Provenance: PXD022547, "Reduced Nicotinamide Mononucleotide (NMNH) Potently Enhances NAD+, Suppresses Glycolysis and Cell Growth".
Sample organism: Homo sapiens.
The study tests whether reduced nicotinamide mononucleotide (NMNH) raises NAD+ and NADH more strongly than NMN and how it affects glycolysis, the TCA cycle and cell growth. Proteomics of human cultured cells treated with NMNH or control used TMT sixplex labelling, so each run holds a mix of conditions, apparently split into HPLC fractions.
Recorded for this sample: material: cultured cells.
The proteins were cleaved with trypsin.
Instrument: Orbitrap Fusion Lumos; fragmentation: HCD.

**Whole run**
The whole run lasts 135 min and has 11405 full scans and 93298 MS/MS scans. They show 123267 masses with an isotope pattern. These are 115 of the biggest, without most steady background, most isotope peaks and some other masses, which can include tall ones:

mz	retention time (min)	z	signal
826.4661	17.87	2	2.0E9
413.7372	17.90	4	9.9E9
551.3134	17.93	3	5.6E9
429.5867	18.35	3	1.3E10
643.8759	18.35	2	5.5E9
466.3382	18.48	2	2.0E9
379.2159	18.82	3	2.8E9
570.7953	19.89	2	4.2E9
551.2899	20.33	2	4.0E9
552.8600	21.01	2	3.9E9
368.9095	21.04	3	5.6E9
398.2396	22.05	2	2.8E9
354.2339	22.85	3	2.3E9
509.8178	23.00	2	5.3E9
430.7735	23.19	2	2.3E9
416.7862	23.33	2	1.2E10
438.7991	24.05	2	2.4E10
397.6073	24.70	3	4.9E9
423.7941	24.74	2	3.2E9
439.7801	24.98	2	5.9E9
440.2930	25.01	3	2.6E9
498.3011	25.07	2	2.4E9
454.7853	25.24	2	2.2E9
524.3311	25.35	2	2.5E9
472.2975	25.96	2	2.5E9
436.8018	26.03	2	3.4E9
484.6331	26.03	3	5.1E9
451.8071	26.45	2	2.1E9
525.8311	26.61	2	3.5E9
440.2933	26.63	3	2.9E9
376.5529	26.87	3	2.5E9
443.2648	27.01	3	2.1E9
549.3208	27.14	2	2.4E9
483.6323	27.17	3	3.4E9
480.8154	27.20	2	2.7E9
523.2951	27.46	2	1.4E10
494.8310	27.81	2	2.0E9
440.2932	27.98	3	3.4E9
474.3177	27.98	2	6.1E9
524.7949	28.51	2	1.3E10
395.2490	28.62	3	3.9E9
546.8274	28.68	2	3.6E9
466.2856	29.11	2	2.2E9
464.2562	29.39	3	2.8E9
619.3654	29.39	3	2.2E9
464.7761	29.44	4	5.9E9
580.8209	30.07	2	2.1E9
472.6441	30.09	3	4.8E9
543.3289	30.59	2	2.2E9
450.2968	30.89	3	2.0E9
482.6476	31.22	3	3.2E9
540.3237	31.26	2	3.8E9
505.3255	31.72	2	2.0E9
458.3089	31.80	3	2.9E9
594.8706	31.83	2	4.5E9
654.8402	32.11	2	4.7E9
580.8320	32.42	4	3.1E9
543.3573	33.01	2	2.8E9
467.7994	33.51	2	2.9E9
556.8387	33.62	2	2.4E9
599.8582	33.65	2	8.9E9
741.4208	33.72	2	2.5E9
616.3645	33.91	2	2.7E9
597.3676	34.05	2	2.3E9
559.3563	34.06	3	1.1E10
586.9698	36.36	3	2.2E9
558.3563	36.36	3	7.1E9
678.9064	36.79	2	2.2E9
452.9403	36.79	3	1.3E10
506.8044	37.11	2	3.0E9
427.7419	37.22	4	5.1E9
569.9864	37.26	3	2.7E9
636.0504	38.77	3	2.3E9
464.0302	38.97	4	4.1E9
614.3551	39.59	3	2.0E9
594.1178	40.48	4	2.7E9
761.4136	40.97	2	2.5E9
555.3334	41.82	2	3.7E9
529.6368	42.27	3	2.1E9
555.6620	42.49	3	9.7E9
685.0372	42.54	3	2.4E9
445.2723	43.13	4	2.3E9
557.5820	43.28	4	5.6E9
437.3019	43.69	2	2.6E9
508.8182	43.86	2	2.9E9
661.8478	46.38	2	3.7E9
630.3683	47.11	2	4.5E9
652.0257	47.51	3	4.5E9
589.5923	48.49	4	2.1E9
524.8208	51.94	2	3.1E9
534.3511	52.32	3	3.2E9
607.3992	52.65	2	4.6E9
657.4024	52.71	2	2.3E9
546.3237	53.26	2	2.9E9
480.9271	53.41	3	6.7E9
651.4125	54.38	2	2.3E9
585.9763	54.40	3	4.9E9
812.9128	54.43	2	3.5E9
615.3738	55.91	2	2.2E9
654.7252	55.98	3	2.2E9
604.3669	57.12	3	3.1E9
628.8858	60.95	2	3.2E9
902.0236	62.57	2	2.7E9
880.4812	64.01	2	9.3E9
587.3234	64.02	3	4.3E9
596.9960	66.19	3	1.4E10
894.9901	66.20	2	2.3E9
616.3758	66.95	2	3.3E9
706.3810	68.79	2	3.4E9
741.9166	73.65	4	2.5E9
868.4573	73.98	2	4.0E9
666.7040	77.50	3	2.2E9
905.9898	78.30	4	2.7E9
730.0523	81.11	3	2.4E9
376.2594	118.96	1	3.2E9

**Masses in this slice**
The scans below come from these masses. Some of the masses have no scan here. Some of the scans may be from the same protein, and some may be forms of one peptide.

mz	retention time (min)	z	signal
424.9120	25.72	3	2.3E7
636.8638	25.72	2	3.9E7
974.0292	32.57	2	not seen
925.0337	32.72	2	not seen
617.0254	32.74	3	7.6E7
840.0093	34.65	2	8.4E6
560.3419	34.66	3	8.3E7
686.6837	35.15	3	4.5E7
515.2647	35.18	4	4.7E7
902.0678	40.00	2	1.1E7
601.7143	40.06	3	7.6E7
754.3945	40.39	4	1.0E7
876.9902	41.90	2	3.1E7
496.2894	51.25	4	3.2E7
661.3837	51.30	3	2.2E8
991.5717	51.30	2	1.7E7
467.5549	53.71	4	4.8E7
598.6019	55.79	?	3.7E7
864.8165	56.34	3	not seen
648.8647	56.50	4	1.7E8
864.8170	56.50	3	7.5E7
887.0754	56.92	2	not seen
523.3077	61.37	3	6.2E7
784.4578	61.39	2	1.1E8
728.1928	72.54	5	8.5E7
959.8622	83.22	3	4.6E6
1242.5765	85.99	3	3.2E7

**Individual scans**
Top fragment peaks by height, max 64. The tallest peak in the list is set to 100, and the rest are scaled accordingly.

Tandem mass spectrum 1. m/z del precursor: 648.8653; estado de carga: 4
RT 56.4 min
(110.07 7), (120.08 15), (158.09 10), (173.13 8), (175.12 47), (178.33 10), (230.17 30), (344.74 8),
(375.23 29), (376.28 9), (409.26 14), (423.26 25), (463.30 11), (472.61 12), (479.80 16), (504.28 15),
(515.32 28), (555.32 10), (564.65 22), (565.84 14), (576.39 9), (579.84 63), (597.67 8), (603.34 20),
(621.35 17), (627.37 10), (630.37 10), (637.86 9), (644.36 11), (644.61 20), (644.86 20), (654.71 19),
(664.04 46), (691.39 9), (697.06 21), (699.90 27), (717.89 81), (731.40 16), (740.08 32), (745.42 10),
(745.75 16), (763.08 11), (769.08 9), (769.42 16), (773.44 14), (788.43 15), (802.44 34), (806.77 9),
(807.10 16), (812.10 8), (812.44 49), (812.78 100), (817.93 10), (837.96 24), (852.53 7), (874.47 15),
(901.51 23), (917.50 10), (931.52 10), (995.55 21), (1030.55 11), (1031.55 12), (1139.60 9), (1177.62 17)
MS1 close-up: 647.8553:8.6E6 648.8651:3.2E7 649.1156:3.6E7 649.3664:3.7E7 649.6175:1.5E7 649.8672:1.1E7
Annotated peaks: 175.12: y1 +R, 375.23: y3 +SL, 504.28: y4 +E, 603.34: y5 +V, 731.40: y6 +Q, 802.44: y7 +A, 901.51: y8 +V, 1030.55: y9 +E, 1177.62: y10 +F, 717.89: y12++ +TR, 817.93: y14++ +AE, 874.47: y15++ +I, 745.42: y17+++ +K[TMT6plex]E, 423.26: b3++ +[TMT6plex]-EK[TMT6plex]E, 479.80: b4++ +I, 515.32: b5++ +A, 579.84: b6++ +E, 630.37: b7++ +T, 472.61: b8+++ +R, 564.65: b10+++ +FE, 597.67: b11+++ +V, 931.52: b12++ +A, 621.35: b12+++, 995.55: b13++ +Q, 664.04: b13+++, 697.06: b14+++ +V, 740.08: b15+++ +E, 769.08: b16+++ +S, 806.77: b17+++ +L, 158.09: y1-NH3, 699.90: b8-NH3++, 773.44: b9-NH3++, 837.96: b10-NH3++, 644.36: prec-H2O++++, 644.61: prec-NH3++++, 120.08: imm F, 230.17: intact tag, 644.86: prec-NH3++++ iso1, 745.75: y17+++ iso1, 769.42: b16+++ iso1, 807.10: b17+++ iso1, 1031.55: y9 iso1
Hits:
  [TMT6plex]-EK[TMT6plex]EIAETRFEVAQVESLR (99%)

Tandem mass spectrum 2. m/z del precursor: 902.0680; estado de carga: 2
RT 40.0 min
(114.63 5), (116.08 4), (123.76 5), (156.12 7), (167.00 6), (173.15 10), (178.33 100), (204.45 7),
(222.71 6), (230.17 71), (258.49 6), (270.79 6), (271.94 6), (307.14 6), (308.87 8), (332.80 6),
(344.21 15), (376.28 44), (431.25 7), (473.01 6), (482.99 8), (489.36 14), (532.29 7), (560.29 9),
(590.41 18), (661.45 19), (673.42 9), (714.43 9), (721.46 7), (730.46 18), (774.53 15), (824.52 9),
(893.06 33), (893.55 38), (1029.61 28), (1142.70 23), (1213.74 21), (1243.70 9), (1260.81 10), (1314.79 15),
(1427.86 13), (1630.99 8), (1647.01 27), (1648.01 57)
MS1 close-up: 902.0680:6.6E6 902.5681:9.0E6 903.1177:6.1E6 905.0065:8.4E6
Annotated peaks: 376.28: y1 +K[TMT6plex], 489.36: y2 +L, 590.41: y3 +T, 661.45: y4 +A, 774.53: y5 +I, 1260.81: y7 +K[TMT6plex]E, 730.46: y9++ +AQ, 344.21: b1 +[TMT6plex]-N, 1029.61: b5, 1142.70: b6 +I, 1213.74: b7 +A, 1314.79: b8 +T, 1427.86: b9 +L, 714.43: b9++, 721.46: y9-H2O++, 893.06: prec-H2O++, 893.55: prec-NH3++, 230.17: intact tag
Hits:
  [TMT6plex]-NAQK[TMT6plex]EIATLK[TMT6plex] (99%)

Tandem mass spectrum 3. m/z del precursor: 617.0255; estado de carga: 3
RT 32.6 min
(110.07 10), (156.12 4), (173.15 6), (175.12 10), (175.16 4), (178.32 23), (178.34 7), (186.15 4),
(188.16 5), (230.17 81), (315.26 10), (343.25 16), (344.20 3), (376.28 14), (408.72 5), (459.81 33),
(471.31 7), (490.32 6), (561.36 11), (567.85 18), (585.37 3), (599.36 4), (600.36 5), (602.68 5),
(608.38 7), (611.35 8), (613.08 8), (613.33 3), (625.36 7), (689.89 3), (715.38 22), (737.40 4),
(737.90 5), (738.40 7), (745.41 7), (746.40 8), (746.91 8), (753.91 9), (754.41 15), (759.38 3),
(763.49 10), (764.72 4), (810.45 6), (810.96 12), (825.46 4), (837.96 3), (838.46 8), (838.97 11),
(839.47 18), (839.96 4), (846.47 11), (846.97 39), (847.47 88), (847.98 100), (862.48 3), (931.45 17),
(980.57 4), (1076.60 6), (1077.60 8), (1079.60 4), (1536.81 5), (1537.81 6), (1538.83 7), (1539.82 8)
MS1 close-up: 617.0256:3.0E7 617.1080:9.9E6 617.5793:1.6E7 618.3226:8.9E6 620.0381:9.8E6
Annotated peaks: 376.28: y1 +K[TMT6plex], 490.32: y2 +N, 561.36: y3 +A, 459.81: y4++ +K[TMT6plex], 567.85: y6++ +TD, 625.36: y7++ +D, 753.91: y9++ +QE, 343.25: b1 +[TMT6plex]-L, 471.31: b2 +Q, 600.36: b3 +E, 715.38: b4 +D, 931.45: b6 +TD, 737.40: b9++ +K[TMT6plex]AN, 315.26: a1, 611.35: prec-NH3+++, 230.17: intact tag, 737.90: b9++ iso1, 738.40: b9++ iso2, 754.41: y9++ iso1
Hits:
  [TMT6plex]-LQEDTDK[TMT6plex]ANK[TMT6plex] (99%)

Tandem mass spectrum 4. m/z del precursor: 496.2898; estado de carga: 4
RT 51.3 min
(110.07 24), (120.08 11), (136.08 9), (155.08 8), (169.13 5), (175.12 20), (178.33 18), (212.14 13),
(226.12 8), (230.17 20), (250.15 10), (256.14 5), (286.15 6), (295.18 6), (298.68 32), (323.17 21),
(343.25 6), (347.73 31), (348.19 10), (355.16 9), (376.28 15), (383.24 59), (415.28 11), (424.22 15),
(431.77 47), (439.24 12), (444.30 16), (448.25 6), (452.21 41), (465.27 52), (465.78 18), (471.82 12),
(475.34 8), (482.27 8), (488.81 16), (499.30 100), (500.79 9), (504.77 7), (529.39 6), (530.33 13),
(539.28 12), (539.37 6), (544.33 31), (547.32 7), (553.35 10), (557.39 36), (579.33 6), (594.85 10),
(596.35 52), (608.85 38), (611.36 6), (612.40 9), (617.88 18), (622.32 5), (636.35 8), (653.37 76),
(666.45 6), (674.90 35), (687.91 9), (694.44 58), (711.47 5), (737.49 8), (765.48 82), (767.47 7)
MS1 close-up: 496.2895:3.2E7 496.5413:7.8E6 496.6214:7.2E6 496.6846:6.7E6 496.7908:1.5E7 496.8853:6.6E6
Annotated peaks: 175.12: y1 +R, 499.30: y4 +PVQ, 250.15: y4++, 596.35: y5 +P, 298.68: y5++, 653.37: y6 +G, 343.25: b1 +[TMT6plex]-L, 444.30: b2 +T, 557.39: b3 +I, 694.44: b4 +H, 347.73: b4++, 765.48: b5 +A, 383.24: b5++, 431.77: b6++ +P, 544.33: b8++ +PQ, 608.85: b9++ +E, 286.15: y2-NH3, 482.27: y4-NH3, 579.33: y5-NH3, 636.35: y6-NH3, 529.39: a3, 666.45: a4, 737.49: a5, 155.08: int(GP), 226.12: int(PQ), 323.17: int(PPQ), 355.16: int(PQE), 452.21: int(PPQE), 622.32: int(PPQELG), 110.07: imm H, 230.17: intact tag
Hits:
  [TMT6plex]-LTIHAPPQELGPPVQR (99%)

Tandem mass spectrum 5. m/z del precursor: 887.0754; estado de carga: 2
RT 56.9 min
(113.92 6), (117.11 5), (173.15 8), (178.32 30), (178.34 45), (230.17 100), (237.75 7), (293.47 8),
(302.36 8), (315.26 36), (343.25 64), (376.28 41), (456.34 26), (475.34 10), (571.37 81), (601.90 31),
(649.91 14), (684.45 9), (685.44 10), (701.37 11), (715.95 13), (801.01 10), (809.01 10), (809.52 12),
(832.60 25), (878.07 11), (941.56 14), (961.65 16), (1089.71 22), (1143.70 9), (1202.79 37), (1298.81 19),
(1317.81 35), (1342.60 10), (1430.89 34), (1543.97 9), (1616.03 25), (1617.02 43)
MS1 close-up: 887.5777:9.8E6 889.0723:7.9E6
Annotated peaks: 376.28: y1 +K[TMT6plex], 475.34: y2 +V, 832.60: y3 +K[TMT6plex], 961.65: y4 +E, 1089.71: y5 +Q, 1202.79: y6 +I, 601.90: y6++, 1317.81: y7 +D, 1430.89: y8 +I, 715.95: y8++, 343.25: b1 +[TMT6plex]-I, 456.34: b2 +I, 571.37: b3 +D, 684.45: b4 +I, 941.56: b6 +QE, 1298.81: b7 +K[TMT6plex], 649.91: b7++, 315.26: a1, 878.07: prec-H2O++, 230.17: intact tag
Hits:
  [TMT6plex]-IIDIQEK[TMT6plex]VK[TMT6plex] (99%)

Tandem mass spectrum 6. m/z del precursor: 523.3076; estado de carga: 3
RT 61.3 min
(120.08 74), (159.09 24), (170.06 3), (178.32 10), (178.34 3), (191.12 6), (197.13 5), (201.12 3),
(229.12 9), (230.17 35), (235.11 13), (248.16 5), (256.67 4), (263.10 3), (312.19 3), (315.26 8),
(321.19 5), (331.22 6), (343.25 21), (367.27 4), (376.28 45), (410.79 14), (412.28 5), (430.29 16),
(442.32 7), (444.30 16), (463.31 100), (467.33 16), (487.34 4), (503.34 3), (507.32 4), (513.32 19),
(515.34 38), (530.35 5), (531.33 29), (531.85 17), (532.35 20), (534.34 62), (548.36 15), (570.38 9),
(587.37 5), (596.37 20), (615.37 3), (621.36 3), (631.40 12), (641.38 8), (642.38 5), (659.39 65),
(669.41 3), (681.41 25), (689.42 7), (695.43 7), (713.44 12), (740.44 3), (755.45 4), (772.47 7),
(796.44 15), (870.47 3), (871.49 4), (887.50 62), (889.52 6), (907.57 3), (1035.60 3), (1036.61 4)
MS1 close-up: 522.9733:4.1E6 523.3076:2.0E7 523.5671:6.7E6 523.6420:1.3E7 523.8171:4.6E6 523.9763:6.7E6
Annotated peaks: 376.28: y1 +K[TMT6plex], 463.31: y2 +S, 534.34: y3 +A, 681.41: y4 +F, 796.44: y5 +D, 343.25: b1 +[TMT6plex]-I, 430.29: b2 +S, 531.33: b3 +T, 659.39: b4 +Q, 772.47: b5 +L, 887.50: b6 +D, 412.28: b2-H2O, 513.32: b3-H2O, 641.38: b4-H2O, 755.45: b5-NH3, 870.47: b6-NH3, 315.26: a1, 503.34: a3, 631.40: a4, 201.12: int(LD-CO), 229.12: int(LD), 235.11: int(DF-CO), 263.10: int(DF), 120.08: imm F, 230.17: intact tag
Hits:
  [TMT6plex]-ISTQLDFASK[TMT6plex] (99%)

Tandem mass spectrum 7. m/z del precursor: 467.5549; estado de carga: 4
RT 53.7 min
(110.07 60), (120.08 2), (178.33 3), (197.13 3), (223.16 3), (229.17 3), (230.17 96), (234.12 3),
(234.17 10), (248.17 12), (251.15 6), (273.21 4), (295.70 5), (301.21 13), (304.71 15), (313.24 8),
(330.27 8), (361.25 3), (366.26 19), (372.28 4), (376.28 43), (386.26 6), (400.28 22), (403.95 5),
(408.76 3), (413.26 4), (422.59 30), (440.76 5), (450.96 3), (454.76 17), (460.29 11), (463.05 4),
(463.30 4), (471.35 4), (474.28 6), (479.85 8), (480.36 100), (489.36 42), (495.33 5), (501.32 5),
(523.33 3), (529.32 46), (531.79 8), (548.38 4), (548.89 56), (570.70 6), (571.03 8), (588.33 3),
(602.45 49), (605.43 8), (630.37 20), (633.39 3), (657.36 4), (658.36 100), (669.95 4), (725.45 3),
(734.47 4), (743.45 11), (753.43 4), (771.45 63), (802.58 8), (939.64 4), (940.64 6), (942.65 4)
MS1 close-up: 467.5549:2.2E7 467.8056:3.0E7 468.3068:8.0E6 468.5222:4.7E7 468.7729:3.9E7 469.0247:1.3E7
Annotated peaks: 376.28: y1 +K[TMT6plex], 489.36: y2 +L, 602.45: y3 +L, 480.36: y4++ +K[TMT6plex], 548.89: y5++ +H, 366.26: y5+++, 605.43: y6++ +L, 403.95: y6+++, 669.95: y7++ +E, 734.47: y8++ +E, 301.21: b1 +[TMT6plex]-A, 400.28: b2 +V, 529.32: b3 +E, 658.36: b4 +E, 771.45: b5 +L, 454.76: b6++ +H, 633.39: b7++ +K[TMT6plex], 422.59: b7+++, 460.29: b8+++ +L, 753.43: b5-H2O, 273.21: a1, 372.28: a2, 501.32: a3, 630.37: a4, 743.45: a5, 463.05: prec-H2O++++, 463.30: prec-NH3++++, 223.16: int(LH-CO), 251.15: int(LH), 495.33: int(HK[TMT6plex]), 110.07: imm H, 230.17: intact tag
Hits:
  [TMT6plex]-AVEELHK[TMT6plex]LLK[TMT6plex] (99%)

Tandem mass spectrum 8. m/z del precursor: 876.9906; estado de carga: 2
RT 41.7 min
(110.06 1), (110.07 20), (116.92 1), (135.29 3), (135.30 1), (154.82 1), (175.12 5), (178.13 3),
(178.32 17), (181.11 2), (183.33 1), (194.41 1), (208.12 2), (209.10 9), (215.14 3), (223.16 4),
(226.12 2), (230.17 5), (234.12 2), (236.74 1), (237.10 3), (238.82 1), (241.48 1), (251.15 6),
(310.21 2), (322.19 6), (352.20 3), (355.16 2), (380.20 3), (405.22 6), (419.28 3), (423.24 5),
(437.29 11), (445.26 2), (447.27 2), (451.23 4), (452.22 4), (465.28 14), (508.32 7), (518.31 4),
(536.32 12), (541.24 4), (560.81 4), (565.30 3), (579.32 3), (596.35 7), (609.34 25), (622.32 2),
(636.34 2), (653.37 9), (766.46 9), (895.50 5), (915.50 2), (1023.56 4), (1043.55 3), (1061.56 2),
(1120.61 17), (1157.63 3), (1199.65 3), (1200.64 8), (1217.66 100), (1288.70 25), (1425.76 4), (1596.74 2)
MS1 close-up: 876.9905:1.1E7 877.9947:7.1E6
Against scan 4, the neutral mass is about 229.16 Da lighter. Shared peaks include scan 4's y1, y5 and y6. Moved by the same mass: scan 4's b2 to 215.14, b4 to 465.28, b5 to 536.32.
Annotated peaks: 175.12: y1 +R, 596.35: y5, 653.37: y6 +G, 766.46: y7 +L, 895.50: y8 +E, 1023.56: y9 +Q, 1120.61: y10 +P, 560.81: y10++, 1217.66: y11 +P, 609.34: y11++, 1288.70: y12 +A, 1425.76: y13 +H, 215.14: b2 +LT, 465.28: b4 +IH, 536.32: b5 +A, 1157.63: b11, 579.32: b11++, 636.34: y6-NH3, 1199.65: y11-H2O, 1200.64: y11-NH3, 310.21: b3-H2O, 447.27: b4-H2O, 518.31: b5-H2O, 437.29: a4, 508.32: a5, 181.11: int(HA-CO), 209.10: int(HA), 223.16: int(IH-CO), 226.12: int(PQ), 251.15: int(IH), 322.19: int(IHA), 352.20: int(TIH), 355.16: int(PQE), 423.24: int(TIHA), 452.22: int(PPQE), 565.30: int(PPQEL), 622.32: int(PPQELG), 110.07: imm H
Hits:
  LTIHAPPQELGPPVQR (99%)

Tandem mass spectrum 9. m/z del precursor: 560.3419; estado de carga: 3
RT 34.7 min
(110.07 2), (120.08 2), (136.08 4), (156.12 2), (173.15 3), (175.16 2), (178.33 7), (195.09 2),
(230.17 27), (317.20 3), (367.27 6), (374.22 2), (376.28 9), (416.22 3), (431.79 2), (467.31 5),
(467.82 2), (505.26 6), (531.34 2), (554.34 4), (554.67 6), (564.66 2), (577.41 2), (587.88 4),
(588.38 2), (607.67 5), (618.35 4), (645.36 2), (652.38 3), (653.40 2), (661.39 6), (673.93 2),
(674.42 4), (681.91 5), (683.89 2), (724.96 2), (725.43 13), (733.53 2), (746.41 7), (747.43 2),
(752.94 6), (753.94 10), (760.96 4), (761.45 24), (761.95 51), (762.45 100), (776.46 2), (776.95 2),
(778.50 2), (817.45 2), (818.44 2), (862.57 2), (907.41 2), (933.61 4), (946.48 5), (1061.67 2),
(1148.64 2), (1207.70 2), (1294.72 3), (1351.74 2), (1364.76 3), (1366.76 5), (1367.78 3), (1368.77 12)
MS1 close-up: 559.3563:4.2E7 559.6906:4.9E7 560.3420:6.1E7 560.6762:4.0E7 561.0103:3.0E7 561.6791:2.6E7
Annotated peaks: 376.28: y1 +K[TMT6plex], 733.53: y2 +K[TMT6plex], 367.27: y2++, 862.57: y3 +E, 431.79: y3++, 933.61: y4 +A, 467.31: y4++, 1061.67: y5 +Q, 531.34: y5++, 587.88: y6++ +L, 653.40: y7++ +M, 681.91: y8++ +G, 317.20: b1 +[TMT6plex]-S, 374.22: b2 +G, 505.26: b3 +M, 618.35: b4 +L, 746.41: b5 +Q, 817.45: b6 +A, 946.48: b7 +E, 652.38: b8++ +K[TMT6plex], 554.34: prec-H2O+++, 554.67: prec-NH3+++, 230.17: intact tag
Hits:
  [TMT6plex]-SGMLQAEK[TMT6plex]K[TMT6plex] (99%)

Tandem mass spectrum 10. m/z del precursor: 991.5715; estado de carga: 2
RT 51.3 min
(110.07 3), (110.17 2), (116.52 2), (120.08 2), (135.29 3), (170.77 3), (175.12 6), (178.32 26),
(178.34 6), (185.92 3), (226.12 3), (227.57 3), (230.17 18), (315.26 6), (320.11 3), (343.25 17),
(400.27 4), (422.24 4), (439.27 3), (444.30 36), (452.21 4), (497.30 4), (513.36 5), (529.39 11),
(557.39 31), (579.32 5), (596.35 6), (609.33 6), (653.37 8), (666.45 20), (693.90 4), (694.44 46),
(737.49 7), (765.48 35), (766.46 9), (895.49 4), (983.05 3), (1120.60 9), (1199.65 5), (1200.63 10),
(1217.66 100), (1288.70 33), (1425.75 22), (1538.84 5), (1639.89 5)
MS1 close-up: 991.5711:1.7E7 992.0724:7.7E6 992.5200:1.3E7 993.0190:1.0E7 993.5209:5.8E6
The same neutral mass as scan 4, in a different charge state and at about the same time. The peaks in common include scan 4's b1, b2, b3, b4, b5, y1, y5 and y6.
Annotated peaks: 175.12: y1 +R, 596.35: y5, 653.37: y6 +G, 766.46: y7 +L, 895.49: y8 +E, 1120.60: y10 +PQ, 1217.66: y11 +P, 609.33: y11++, 1288.70: y12 +A, 1425.75: y13 +H, 1538.84: y14 +I, 1639.89: y15 +T, 343.25: b1 +[TMT6plex]-L, 444.30: b2 +T, 557.39: b3 +I, 694.44: b4 +H, 765.48: b5 +A, 693.90: b11++, 579.32: y5-NH3, 1200.63: y11-NH3, 1199.65: b9-NH3, 315.26: a1, 529.39: a3, 666.45: a4, 737.49: a5, 983.05: prec-NH3++, 226.12: int(PQ), 452.21: int(PPQE), 110.07: imm H, 230.17: intact tag
Hits:
  [TMT6plex]-LTIHAPPQELGPPVQR (99%)

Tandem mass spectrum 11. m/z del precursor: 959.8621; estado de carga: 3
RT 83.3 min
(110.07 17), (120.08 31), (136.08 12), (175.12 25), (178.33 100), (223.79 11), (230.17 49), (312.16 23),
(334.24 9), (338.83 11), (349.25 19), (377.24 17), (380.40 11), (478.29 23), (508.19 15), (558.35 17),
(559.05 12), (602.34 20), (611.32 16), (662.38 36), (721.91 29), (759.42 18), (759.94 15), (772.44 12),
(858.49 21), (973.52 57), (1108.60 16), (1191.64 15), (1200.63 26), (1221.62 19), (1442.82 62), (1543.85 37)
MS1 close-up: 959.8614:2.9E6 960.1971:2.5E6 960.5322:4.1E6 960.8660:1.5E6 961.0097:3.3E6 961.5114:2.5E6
Annotated peaks: 175.12: y1 +R, 558.35: y7++, 1442.82: y10 +PET, 721.91: y10++, 1543.85: y11 +T, 772.44: y11++, 1108.60: y17++, 1200.63: y19++ +PS, 377.24: b1 +[TMT6plex]-F, 478.29: b2 +T, 662.38: b4 +PS, 759.42: b5 +P, 858.49: b6 +V, 973.52: b7 +D, 1221.62: b9 +FT, 1191.64: y19-H2O++, 349.25: a1, 312.16: int(PVD), 120.08: imm F, 230.17: intact tag
Hits:
  [TMT6plex]-FTPSPVDFTITPETLQNVK[TMT6plex]ER (99%)

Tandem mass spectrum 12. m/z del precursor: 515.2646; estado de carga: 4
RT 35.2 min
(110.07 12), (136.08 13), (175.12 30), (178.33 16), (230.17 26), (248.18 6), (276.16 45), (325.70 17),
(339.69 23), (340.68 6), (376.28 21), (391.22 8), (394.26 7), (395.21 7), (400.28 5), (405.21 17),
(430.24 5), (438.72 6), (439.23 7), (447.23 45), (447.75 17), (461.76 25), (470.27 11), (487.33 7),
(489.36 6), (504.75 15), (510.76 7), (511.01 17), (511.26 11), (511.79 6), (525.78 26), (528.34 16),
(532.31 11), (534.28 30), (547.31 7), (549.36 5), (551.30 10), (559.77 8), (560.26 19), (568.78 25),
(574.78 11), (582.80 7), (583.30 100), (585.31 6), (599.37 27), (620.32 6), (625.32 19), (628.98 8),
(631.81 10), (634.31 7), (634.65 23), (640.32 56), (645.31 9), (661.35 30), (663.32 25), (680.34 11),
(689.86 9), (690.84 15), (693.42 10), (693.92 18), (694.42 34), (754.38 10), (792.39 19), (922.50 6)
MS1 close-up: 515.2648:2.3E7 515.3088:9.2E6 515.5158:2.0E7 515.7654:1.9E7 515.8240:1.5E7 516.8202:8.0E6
Annotated peaks: 175.12: y1 +R, 551.30: y4 +GYR, 276.16: y4++, 680.34: y5 +E, 340.68: y5++, 447.23: y7++ +NV, 504.75: y8++ +D, 568.78: y9++ +Q, 625.32: y10++ +L, 690.84: y11++ +M, 339.69: b3++ +[TMT6plex]-RYE, 405.21: b4++ +M, 922.50: b5 +L, 461.76: b5++, 525.78: b6++ +Q, 583.30: b7++ +D, 640.32: b8++ +N, 689.86: b9++ +V, 754.38: b10++ +E, 534.28: y4-NH3, 663.32: y5-NH3, 438.72: y7-NH3++, 559.77: y9-H2O++, 560.26: y9-NH3++, 532.31: b2-NH3, 661.35: b3-NH3, 792.39: b4-NH3, 574.78: b7-NH3++, 631.81: b8-NH3++, 510.76: prec-H2O++++, 511.01: prec-NH3++++, 136.08: imm Y, 230.17: intact tag, 511.26: prec-NH3++++ iso1
Hits:
  [TMT6plex]-RYEMLQDNVEGYRR (99%)

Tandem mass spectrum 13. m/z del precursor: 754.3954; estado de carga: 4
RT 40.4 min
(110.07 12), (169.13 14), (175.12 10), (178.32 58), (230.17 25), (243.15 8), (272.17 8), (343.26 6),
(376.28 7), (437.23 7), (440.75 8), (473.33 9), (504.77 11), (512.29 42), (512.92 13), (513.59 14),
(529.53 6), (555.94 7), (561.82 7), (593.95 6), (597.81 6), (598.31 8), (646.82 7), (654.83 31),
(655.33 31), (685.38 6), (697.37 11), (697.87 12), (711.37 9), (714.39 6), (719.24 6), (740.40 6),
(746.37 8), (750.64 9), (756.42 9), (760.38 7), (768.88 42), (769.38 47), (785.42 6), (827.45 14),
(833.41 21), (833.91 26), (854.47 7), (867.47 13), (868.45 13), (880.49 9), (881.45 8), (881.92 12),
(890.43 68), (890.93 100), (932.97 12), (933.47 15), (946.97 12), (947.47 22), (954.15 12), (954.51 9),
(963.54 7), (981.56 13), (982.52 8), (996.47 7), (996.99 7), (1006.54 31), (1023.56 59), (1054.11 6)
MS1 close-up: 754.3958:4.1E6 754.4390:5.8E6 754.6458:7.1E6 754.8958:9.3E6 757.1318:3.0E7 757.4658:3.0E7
Annotated peaks: 175.12: y1 +R, 272.17: y2 +P, 243.15: y4++ +GR, 685.38: y6 +AE, 756.42: y7 +A, 827.45: y8 +A, 1023.56: y10 +PV, 512.29: y10++, 561.82: y11++ +V, 880.49: b5, 440.75: b5++, 504.77: b6++ +Q, 597.81: b8++ +GE, 654.83: b9++ +N, 711.37: b10++ +L, 768.88: b11++ +D, 512.92: b11+++, 833.41: b12++ +E, 555.94: b12+++, 890.43: b13++ +N, 593.95: b13+++, 946.97: b14++ +L, 1006.54: y10-NH3, 881.92: b13-NH3++, 110.07: imm H, 230.17: intact tag, 598.31: b8++ iso1, 655.33: b9++ iso1, 769.38: b11++ iso1, 833.91: b12++ iso1, 890.93: b13++ iso1, 947.47: b14++ iso1
Hits:
  [TMT6plex]-VREEHQGENLDENLVPVAAAEGRPR (99%)

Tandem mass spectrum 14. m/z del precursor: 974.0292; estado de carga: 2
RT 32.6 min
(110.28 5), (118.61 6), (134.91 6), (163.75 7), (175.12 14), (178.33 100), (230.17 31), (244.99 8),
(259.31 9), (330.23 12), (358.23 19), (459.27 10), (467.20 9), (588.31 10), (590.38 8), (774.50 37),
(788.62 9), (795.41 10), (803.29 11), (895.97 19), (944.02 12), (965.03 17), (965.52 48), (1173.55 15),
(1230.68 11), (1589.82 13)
Annotated peaks: 175.12: y1 +R, 774.50: y4 +LK[TMT6plex]E, 1230.68: y8, 1589.82: y11 +TEE, 795.41: y11++, 358.23: b1 +[TMT6plex]-Q, 459.27: b2 +T, 588.31: b3 +E, 1173.55: b8, 330.23: a1, 965.03: prec-H2O++, 965.52: prec-NH3++, 230.17: intact tag
Hits:
  [TMT6plex]-QTEEQVNDLK[TMT6plex]ER (99%)

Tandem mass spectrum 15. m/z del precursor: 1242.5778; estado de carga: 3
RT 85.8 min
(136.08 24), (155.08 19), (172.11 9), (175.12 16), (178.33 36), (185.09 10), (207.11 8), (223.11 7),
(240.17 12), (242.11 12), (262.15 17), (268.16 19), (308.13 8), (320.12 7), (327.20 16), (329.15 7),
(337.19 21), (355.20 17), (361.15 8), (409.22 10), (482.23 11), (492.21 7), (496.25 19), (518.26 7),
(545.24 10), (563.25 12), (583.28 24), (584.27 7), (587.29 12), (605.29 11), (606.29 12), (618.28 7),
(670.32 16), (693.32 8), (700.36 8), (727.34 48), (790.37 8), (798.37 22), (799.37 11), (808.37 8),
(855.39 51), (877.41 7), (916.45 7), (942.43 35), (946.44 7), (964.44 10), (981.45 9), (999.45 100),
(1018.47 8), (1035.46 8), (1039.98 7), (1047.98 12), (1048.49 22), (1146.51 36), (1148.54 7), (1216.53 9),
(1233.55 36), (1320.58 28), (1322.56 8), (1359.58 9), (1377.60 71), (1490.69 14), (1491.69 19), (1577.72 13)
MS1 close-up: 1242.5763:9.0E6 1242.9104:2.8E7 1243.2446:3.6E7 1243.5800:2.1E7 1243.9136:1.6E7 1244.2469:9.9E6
Annotated peaks: none made
Hits: no reliable match

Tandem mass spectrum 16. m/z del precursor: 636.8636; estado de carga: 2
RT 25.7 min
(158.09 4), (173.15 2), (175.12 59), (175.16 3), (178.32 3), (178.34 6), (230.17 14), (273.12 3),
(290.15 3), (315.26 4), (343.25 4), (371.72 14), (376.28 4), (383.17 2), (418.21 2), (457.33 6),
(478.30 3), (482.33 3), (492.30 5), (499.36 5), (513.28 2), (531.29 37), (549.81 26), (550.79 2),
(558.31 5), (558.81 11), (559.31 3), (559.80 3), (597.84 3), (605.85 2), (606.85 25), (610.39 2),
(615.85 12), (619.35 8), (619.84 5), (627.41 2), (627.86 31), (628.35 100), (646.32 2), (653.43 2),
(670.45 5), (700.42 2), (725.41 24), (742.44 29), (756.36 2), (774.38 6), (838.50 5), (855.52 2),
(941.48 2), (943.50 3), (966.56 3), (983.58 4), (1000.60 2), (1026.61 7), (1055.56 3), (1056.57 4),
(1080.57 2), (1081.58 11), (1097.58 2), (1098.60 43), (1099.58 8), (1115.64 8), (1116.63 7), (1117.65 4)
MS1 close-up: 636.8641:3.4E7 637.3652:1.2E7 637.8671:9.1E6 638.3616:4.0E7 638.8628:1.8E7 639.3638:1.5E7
Annotated peaks: 175.12: y1 +R, 290.15: y2 +D, 418.21: y3 +Q, 531.29: y4 +L, 646.32: y5 +D, 774.38: y6 +Q, 343.25: b1 +[TMT6plex]-L, 499.36: b2 +R, 627.41: b3 +Q, 742.44: b4 +D, 371.72: b4++, 855.52: b5 +L, 983.58: b6 +Q, 492.30: b6++, 1098.60: b7 +D, 549.81: b7++, 158.09: y1-NH3, 273.12: y2-NH3, 513.28: y4-H2O, 756.36: y6-H2O, 482.33: b2-NH3, 610.39: b3-NH3, 725.41: b4-NH3, 838.50: b5-NH3, 966.56: b6-NH3, 1081.58: b7-NH3, 315.26: a1, 627.86: prec-H2O++, 628.35: prec-NH3++, 230.17: intact tag
Hits:
  [TMT6plex]-LRQDLQDR (99%)

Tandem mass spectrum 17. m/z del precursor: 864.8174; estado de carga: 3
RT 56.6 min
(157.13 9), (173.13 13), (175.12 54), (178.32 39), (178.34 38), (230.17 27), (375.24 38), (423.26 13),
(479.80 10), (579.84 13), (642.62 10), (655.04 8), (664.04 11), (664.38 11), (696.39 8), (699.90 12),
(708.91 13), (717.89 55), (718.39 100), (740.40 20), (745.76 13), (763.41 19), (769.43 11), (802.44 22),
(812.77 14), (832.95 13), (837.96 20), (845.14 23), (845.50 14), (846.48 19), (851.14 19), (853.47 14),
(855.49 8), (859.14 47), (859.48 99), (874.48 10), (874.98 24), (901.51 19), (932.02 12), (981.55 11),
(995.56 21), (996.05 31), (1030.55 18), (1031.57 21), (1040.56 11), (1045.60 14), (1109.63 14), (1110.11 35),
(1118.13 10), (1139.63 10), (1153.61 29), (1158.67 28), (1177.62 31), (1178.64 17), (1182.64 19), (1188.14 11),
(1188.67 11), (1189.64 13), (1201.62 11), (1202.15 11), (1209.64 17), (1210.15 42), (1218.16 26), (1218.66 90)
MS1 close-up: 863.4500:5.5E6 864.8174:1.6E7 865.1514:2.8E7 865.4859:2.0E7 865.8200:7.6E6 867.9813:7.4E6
The same neutral mass as scan 1, at another charge and at about the same time. Shared peaks include that scan's y1, y3, y7, y8, y9, y10, y12++ and y15++.
Annotated peaks: 175.12: y1 +R, 375.24: y3 +SL, 802.44: y7, 901.51: y8 +V, 1030.55: y9 +E, 1177.62: y10 +F, 717.89: y12++ +TR, 874.48: y15++ +IAE, 845.50: b3 +[TMT6plex]-EK[TMT6plex]E, 423.26: b3++, 479.80: b4++ +I, 1158.67: b6 +AE, 579.84: b6++, 846.48: b10++, 995.56: b13++ +VAQ, 1109.63: b15++ +VE, 699.90: b8-NH3++, 837.96: b10-NH3++, 859.14: prec-NH3+++, 230.17: intact tag, 859.48: prec-NH3+++ iso1
Hits:
  [TMT6plex]-EK[TMT6plex]EIAETRFEVAQVESLR (99%)

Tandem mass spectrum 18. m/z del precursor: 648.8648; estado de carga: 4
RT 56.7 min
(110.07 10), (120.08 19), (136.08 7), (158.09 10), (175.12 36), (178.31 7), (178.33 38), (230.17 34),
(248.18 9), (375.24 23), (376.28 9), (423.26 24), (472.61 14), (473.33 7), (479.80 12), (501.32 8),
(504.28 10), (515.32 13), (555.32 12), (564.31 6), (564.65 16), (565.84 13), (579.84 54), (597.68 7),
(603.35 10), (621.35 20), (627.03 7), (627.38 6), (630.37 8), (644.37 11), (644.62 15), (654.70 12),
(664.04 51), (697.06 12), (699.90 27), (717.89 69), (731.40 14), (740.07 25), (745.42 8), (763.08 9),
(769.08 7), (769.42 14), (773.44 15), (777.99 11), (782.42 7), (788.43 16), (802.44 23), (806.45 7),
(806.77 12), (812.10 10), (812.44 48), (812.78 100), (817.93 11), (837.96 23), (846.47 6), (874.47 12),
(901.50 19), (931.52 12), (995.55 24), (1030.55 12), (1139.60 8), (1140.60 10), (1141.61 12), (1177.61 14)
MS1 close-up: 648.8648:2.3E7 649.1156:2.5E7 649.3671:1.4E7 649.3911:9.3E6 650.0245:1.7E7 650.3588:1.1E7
The same neutral mass as scan 17, at another charge and at about the same time. The peaks in common include that scan's y1, y3, y7, y8, y9, y10, y12++ and y15++.
Annotated peaks: 175.12: y1 +R, 375.24: y3 +SL, 504.28: y4 +E, 603.35: y5 +V, 731.40: y6 +Q, 802.44: y7 +A, 901.50: y8 +V, 1030.55: y9 +E, 1177.61: y10 +F, 717.89: y12++ +TR, 782.42: y13++ +E, 817.93: y14++ +A, 874.47: y15++ +I, 745.42: y17+++ +K[TMT6plex]E, 423.26: b3++ +[TMT6plex]-EK[TMT6plex]E, 479.80: b4++ +I, 515.32: b5++ +A, 579.84: b6++ +E, 630.37: b7++ +T, 472.61: b8+++ +R, 846.47: b10++ +FE, 564.65: b10+++, 597.68: b11+++ +V, 931.52: b12++ +A, 621.35: b12+++, 995.55: b13++ +Q, 664.04: b13+++, 697.06: b14+++ +V, 740.07: b15+++ +E, 769.08: b16+++ +S, 158.09: y1-NH3, 699.90: b8-NH3++, 773.44: b9-NH3++, 837.96: b10-NH3++, 644.37: prec-H2O++++, 644.62: prec-NH3++++, 120.08: imm F, 230.17: intact tag, 769.42: b16+++ iso1
Hits:
  [TMT6plex]-EK[TMT6plex]EIAETRFEVAQVESLR (99%)

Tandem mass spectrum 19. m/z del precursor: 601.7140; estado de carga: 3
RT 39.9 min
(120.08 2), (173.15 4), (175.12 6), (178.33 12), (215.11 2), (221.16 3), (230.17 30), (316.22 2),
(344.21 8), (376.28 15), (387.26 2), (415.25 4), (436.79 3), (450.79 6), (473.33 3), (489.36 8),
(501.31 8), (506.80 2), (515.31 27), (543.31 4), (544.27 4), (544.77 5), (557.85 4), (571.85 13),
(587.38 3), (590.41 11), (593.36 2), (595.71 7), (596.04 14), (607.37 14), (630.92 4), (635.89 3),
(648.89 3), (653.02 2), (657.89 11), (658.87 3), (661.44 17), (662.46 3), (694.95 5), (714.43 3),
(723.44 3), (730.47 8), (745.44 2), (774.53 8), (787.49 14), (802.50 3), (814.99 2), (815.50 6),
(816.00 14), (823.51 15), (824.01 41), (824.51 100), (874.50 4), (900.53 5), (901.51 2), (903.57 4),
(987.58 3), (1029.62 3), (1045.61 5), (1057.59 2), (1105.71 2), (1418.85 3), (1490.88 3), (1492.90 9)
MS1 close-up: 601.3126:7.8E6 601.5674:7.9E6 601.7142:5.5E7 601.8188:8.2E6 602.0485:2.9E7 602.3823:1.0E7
Same neutral mass as scan 2, in a different charge state and at about the same time. Recurring here: that scan's b1, b9++, y1, y2, y3, y4, y5 and y9++.
Annotated peaks: 376.28: y1 +K[TMT6plex], 489.36: y2 +L, 590.41: y3 +T, 661.44: y4 +A, 774.53: y5 +I, 903.57: y6 +E, 630.92: y7++ +K[TMT6plex], 694.95: y8++ +Q, 730.47: y9++ +A, 344.21: b1 +[TMT6plex]-N, 415.25: b2 +A, 543.31: b3 +Q, 450.79: b4++ +K[TMT6plex], 515.31: b5++ +E, 571.85: b6++ +I, 607.37: b7++ +A, 657.89: b8++ +T, 714.43: b9++ +L, 506.80: b5-NH3++, 648.89: b8-H2O++, 316.22: a1, 387.26: a2, 595.71: prec-H2O+++, 596.04: prec-NH3+++, 230.17: intact tag
Hits:
  [TMT6plex]-NAQK[TMT6plex]EIATLK[TMT6plex] (99%)

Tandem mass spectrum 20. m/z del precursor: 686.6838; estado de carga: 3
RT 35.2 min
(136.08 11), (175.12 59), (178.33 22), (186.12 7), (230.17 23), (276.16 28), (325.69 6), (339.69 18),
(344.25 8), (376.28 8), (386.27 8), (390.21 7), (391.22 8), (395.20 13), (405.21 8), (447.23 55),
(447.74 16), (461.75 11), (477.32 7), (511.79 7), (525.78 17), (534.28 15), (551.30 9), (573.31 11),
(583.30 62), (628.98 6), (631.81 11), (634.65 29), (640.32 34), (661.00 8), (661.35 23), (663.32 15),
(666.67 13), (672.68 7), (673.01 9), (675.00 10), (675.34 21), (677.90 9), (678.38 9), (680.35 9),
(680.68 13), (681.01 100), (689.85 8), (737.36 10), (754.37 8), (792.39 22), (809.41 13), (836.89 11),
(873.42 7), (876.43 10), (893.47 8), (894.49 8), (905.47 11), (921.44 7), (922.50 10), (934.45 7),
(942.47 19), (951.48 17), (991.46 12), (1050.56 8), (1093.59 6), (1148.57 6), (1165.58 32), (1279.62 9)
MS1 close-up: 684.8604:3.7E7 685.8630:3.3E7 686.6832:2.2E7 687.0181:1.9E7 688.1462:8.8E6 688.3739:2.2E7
Same neutral mass as scan 12, in a different charge state and at about the same time. The peaks in common include scan 12's b8++, b9++, b10++, y1, y4, y4++, y5 and y7++.
Annotated peaks: 175.12: y1 +R, 551.30: y4 +GYR, 276.16: y4++, 680.35: y5 +E, 390.21: y6++ +V, 893.47: y7 +N, 447.23: y7++, 836.89: y13++, 386.27: b1 +[TMT6plex]-R, 678.38: b3 +YE, 339.69: b3++, 809.41: b4 +M, 405.21: b4++, 922.50: b5 +L, 461.75: b5++, 1050.56: b6 +Q, 525.78: b6++, 1165.58: b7 +D, 583.30: b7++, 1279.62: b8 +N, 640.32: b8++, 689.85: b9++ +V, 754.37: b10++ +E, 942.47: b13++ +GYR, 663.32: y5-NH3, 876.43: y7-NH3, 991.46: y8-NH3, 661.35: b3-NH3, 792.39: b4-NH3, 905.47: b5-NH3, 1148.57: b7-NH3, 631.81: b8-NH3++, 680.68: prec-H2O+++, 681.01: prec-NH3+++, 136.08: imm Y, 230.17: intact tag
Hits:
  [TMT6plex]-RYEMLQDNVEGYRR (99%)

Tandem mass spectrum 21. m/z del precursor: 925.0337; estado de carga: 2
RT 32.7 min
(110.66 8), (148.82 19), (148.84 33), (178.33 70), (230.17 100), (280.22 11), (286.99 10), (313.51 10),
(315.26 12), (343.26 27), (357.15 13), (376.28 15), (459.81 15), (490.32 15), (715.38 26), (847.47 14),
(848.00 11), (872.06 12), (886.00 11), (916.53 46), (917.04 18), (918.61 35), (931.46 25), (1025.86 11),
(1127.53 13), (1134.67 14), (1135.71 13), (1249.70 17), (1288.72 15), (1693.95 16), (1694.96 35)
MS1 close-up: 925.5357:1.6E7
The same neutral mass as scan 3, at another charge and at about the same time. Recurring here: that scan's b1, b4, b6, y1 and y2.
Annotated peaks: 376.28: y1 +K[TMT6plex], 490.32: y2 +N, 918.61: y4 +K[TMT6plex]A, 1134.67: y6 +TD, 1249.70: y7 +D, 343.26: b1 +[TMT6plex]-L, 715.38: b4 +QED, 931.46: b6 +TD, 1288.72: b7 +K[TMT6plex], 315.26: a1, 916.53: prec-NH3++, 230.17: intact tag
Hits:
  [TMT6plex]-LQEDTDK[TMT6plex]ANK[TMT6plex] (99%)

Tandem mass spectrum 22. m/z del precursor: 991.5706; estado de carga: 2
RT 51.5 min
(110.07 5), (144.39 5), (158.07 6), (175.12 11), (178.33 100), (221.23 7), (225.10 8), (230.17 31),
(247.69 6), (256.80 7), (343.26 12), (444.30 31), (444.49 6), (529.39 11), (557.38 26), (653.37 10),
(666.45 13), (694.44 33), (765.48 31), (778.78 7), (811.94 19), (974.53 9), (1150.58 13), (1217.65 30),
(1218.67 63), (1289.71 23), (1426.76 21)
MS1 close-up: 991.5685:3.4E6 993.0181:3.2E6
The same precursor as scan 10 and at about the same time. Recurring here: that scan's b1, b2, b3, b4, b5, y1, y6 and y11.
Annotated peaks: 175.12: y1 +R, 653.37: y6, 1217.65: y11, 343.26: b1 +[TMT6plex]-L, 444.30: b2 +T, 557.38: b3 +I, 694.44: b4 +H, 765.48: b5 +A, 811.94: y15-NH3++, 529.39: a3, 666.45: a4, 110.07: imm H, 230.17: intact tag
Hits:
  [TMT6plex]-LTIHAPPQELGPPVQR (90%)

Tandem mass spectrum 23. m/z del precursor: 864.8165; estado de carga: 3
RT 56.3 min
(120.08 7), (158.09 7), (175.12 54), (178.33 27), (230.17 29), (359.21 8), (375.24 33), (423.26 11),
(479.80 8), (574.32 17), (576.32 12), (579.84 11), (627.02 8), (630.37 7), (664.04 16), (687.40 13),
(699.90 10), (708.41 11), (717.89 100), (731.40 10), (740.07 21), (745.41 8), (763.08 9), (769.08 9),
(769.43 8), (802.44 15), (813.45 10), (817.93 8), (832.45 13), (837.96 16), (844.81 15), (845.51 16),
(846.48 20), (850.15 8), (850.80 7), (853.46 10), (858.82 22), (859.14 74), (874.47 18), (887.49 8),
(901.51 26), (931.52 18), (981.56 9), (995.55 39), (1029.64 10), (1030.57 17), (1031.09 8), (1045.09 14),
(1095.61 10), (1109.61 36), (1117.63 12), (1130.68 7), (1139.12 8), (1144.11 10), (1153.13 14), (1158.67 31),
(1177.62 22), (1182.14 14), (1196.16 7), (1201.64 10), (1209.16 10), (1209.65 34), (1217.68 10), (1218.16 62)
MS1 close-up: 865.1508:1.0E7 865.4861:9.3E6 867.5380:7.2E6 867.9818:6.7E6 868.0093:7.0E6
Same neutral mass as scan 18, in a different charge state and at about the same time. The peaks in common include that scan's y7, y8, y9, y10, y12++, y14++, y15++ and y17+++.
Annotated peaks: 175.12: y1 +R, 375.24: y3 +SL, 731.40: y6 +QVE, 802.44: y7 +A, 901.51: y8 +V, 1030.57: y9 +E, 1177.62: y10 +F, 717.89: y12++ +TR, 817.93: y14++ +AE, 874.47: y15++ +I, 1117.63: y17++ +K[TMT6plex]E, 745.41: y17+++, 359.21: b1 +[TMT6plex]-E, 845.51: b3 +K[TMT6plex]E, 423.26: b3++, 479.80: b4++ +I, 1029.64: b5 +A, 1158.67: b6 +E, 579.84: b6++, 630.37: b7++ +T, 708.41: b8++ +R, 846.48: b10++ +FE, 931.52: b12++ +VA, 995.55: b13++ +Q, 1045.09: b14++ +V, 1109.61: b15++ +E, 1153.13: b16++ +S, 1209.65: b17++ +L, 158.09: y1-NH3, 699.90: b8-NH3++, 837.96: b10-NH3++, 887.49: b11-NH3++, 1144.11: b16-H2O++, 1130.68: a6, 858.82: prec-H2O+++, 859.14: prec-NH3+++, 120.08: imm F, 230.17: intact tag
Hits:
  [TMT6plex]-EK[TMT6plex]EIAETRFEVAQVESLR (99%)

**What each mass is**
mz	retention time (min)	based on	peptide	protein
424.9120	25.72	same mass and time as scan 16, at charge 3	[TMT6plex]-LRQDLQDR	TPR
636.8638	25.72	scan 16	[TMT6plex]-LRQDLQDR	TPR
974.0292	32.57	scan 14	[TMT6plex]-QTEEQVNDLK[TMT6plex]ER	TPR
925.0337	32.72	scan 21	[TMT6plex]-LQEDTDK[TMT6plex]ANK[TMT6plex]	TPR
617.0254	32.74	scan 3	[TMT6plex]-LQEDTDK[TMT6plex]ANK[TMT6plex]	TPR
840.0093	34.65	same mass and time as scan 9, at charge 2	[TMT6plex]-SGMLQAEK[TMT6plex]K[TMT6plex]	TPR
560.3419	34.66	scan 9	[TMT6plex]-SGMLQAEK[TMT6plex]K[TMT6plex]	TPR
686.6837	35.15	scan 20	[TMT6plex]-RYEMLQDNVEGYRR	TPR
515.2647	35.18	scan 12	[TMT6plex]-RYEMLQDNVEGYRR	TPR
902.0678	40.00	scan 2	[TMT6plex]-NAQK[TMT6plex]EIATLK[TMT6plex]	TPR
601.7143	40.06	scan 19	[TMT6plex]-NAQK[TMT6plex]EIATLK[TMT6plex]	TPR
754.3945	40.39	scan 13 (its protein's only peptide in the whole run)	[TMT6plex]-VREEHQGENLDENLVPVAAAEGRPR	AMFR (rests on one peptide)
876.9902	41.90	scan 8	LTIHAPPQELGPPVQR	TPR
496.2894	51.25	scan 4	[TMT6plex]-LTIHAPPQELGPPVQR	TPR
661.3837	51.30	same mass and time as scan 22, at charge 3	[TMT6plex]-LTIHAPPQELGPPVQR	TPR
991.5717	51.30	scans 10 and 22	[TMT6plex]-LTIHAPPQELGPPVQR	TPR
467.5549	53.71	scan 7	[TMT6plex]-AVEELHK[TMT6plex]LLK[TMT6plex]	TPR
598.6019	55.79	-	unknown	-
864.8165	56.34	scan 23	[TMT6plex]-EK[TMT6plex]EIAETRFEVAQVESLR	TPR
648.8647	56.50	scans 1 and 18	[TMT6plex]-EK[TMT6plex]EIAETRFEVAQVESLR	TPR
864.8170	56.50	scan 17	[TMT6plex]-EK[TMT6plex]EIAETRFEVAQVESLR	TPR
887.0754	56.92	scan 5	[TMT6plex]-IIDIQEK[TMT6plex]VK[TMT6plex]	TPR
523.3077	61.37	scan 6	[TMT6plex]-ISTQLDFASK[TMT6plex]	TPR
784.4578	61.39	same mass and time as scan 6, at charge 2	[TMT6plex]-ISTQLDFASK[TMT6plex]	TPR
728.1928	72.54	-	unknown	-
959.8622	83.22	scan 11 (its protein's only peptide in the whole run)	[TMT6plex]-FTPSPVDFTITPETLQNVK[TMT6plex]ER	VPS26C (rests on one peptide)
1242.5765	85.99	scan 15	unknown	-

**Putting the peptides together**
- Scans 1, 2, 3, 4, 5, 6, 7, 8, 9, 10, 12, 14, 16, 17, 18, 19, 20, 21, 22 and 23: 11 peptides of Nucleoprotein TPR (TPR, P12270). These scans cover residues 306-315, 468-477, 714-737, 896-905, 943-954, 1206-1223, 1318-1326, 1421-1429, 1528-1535 and 2085-2100 of its 2363 residues.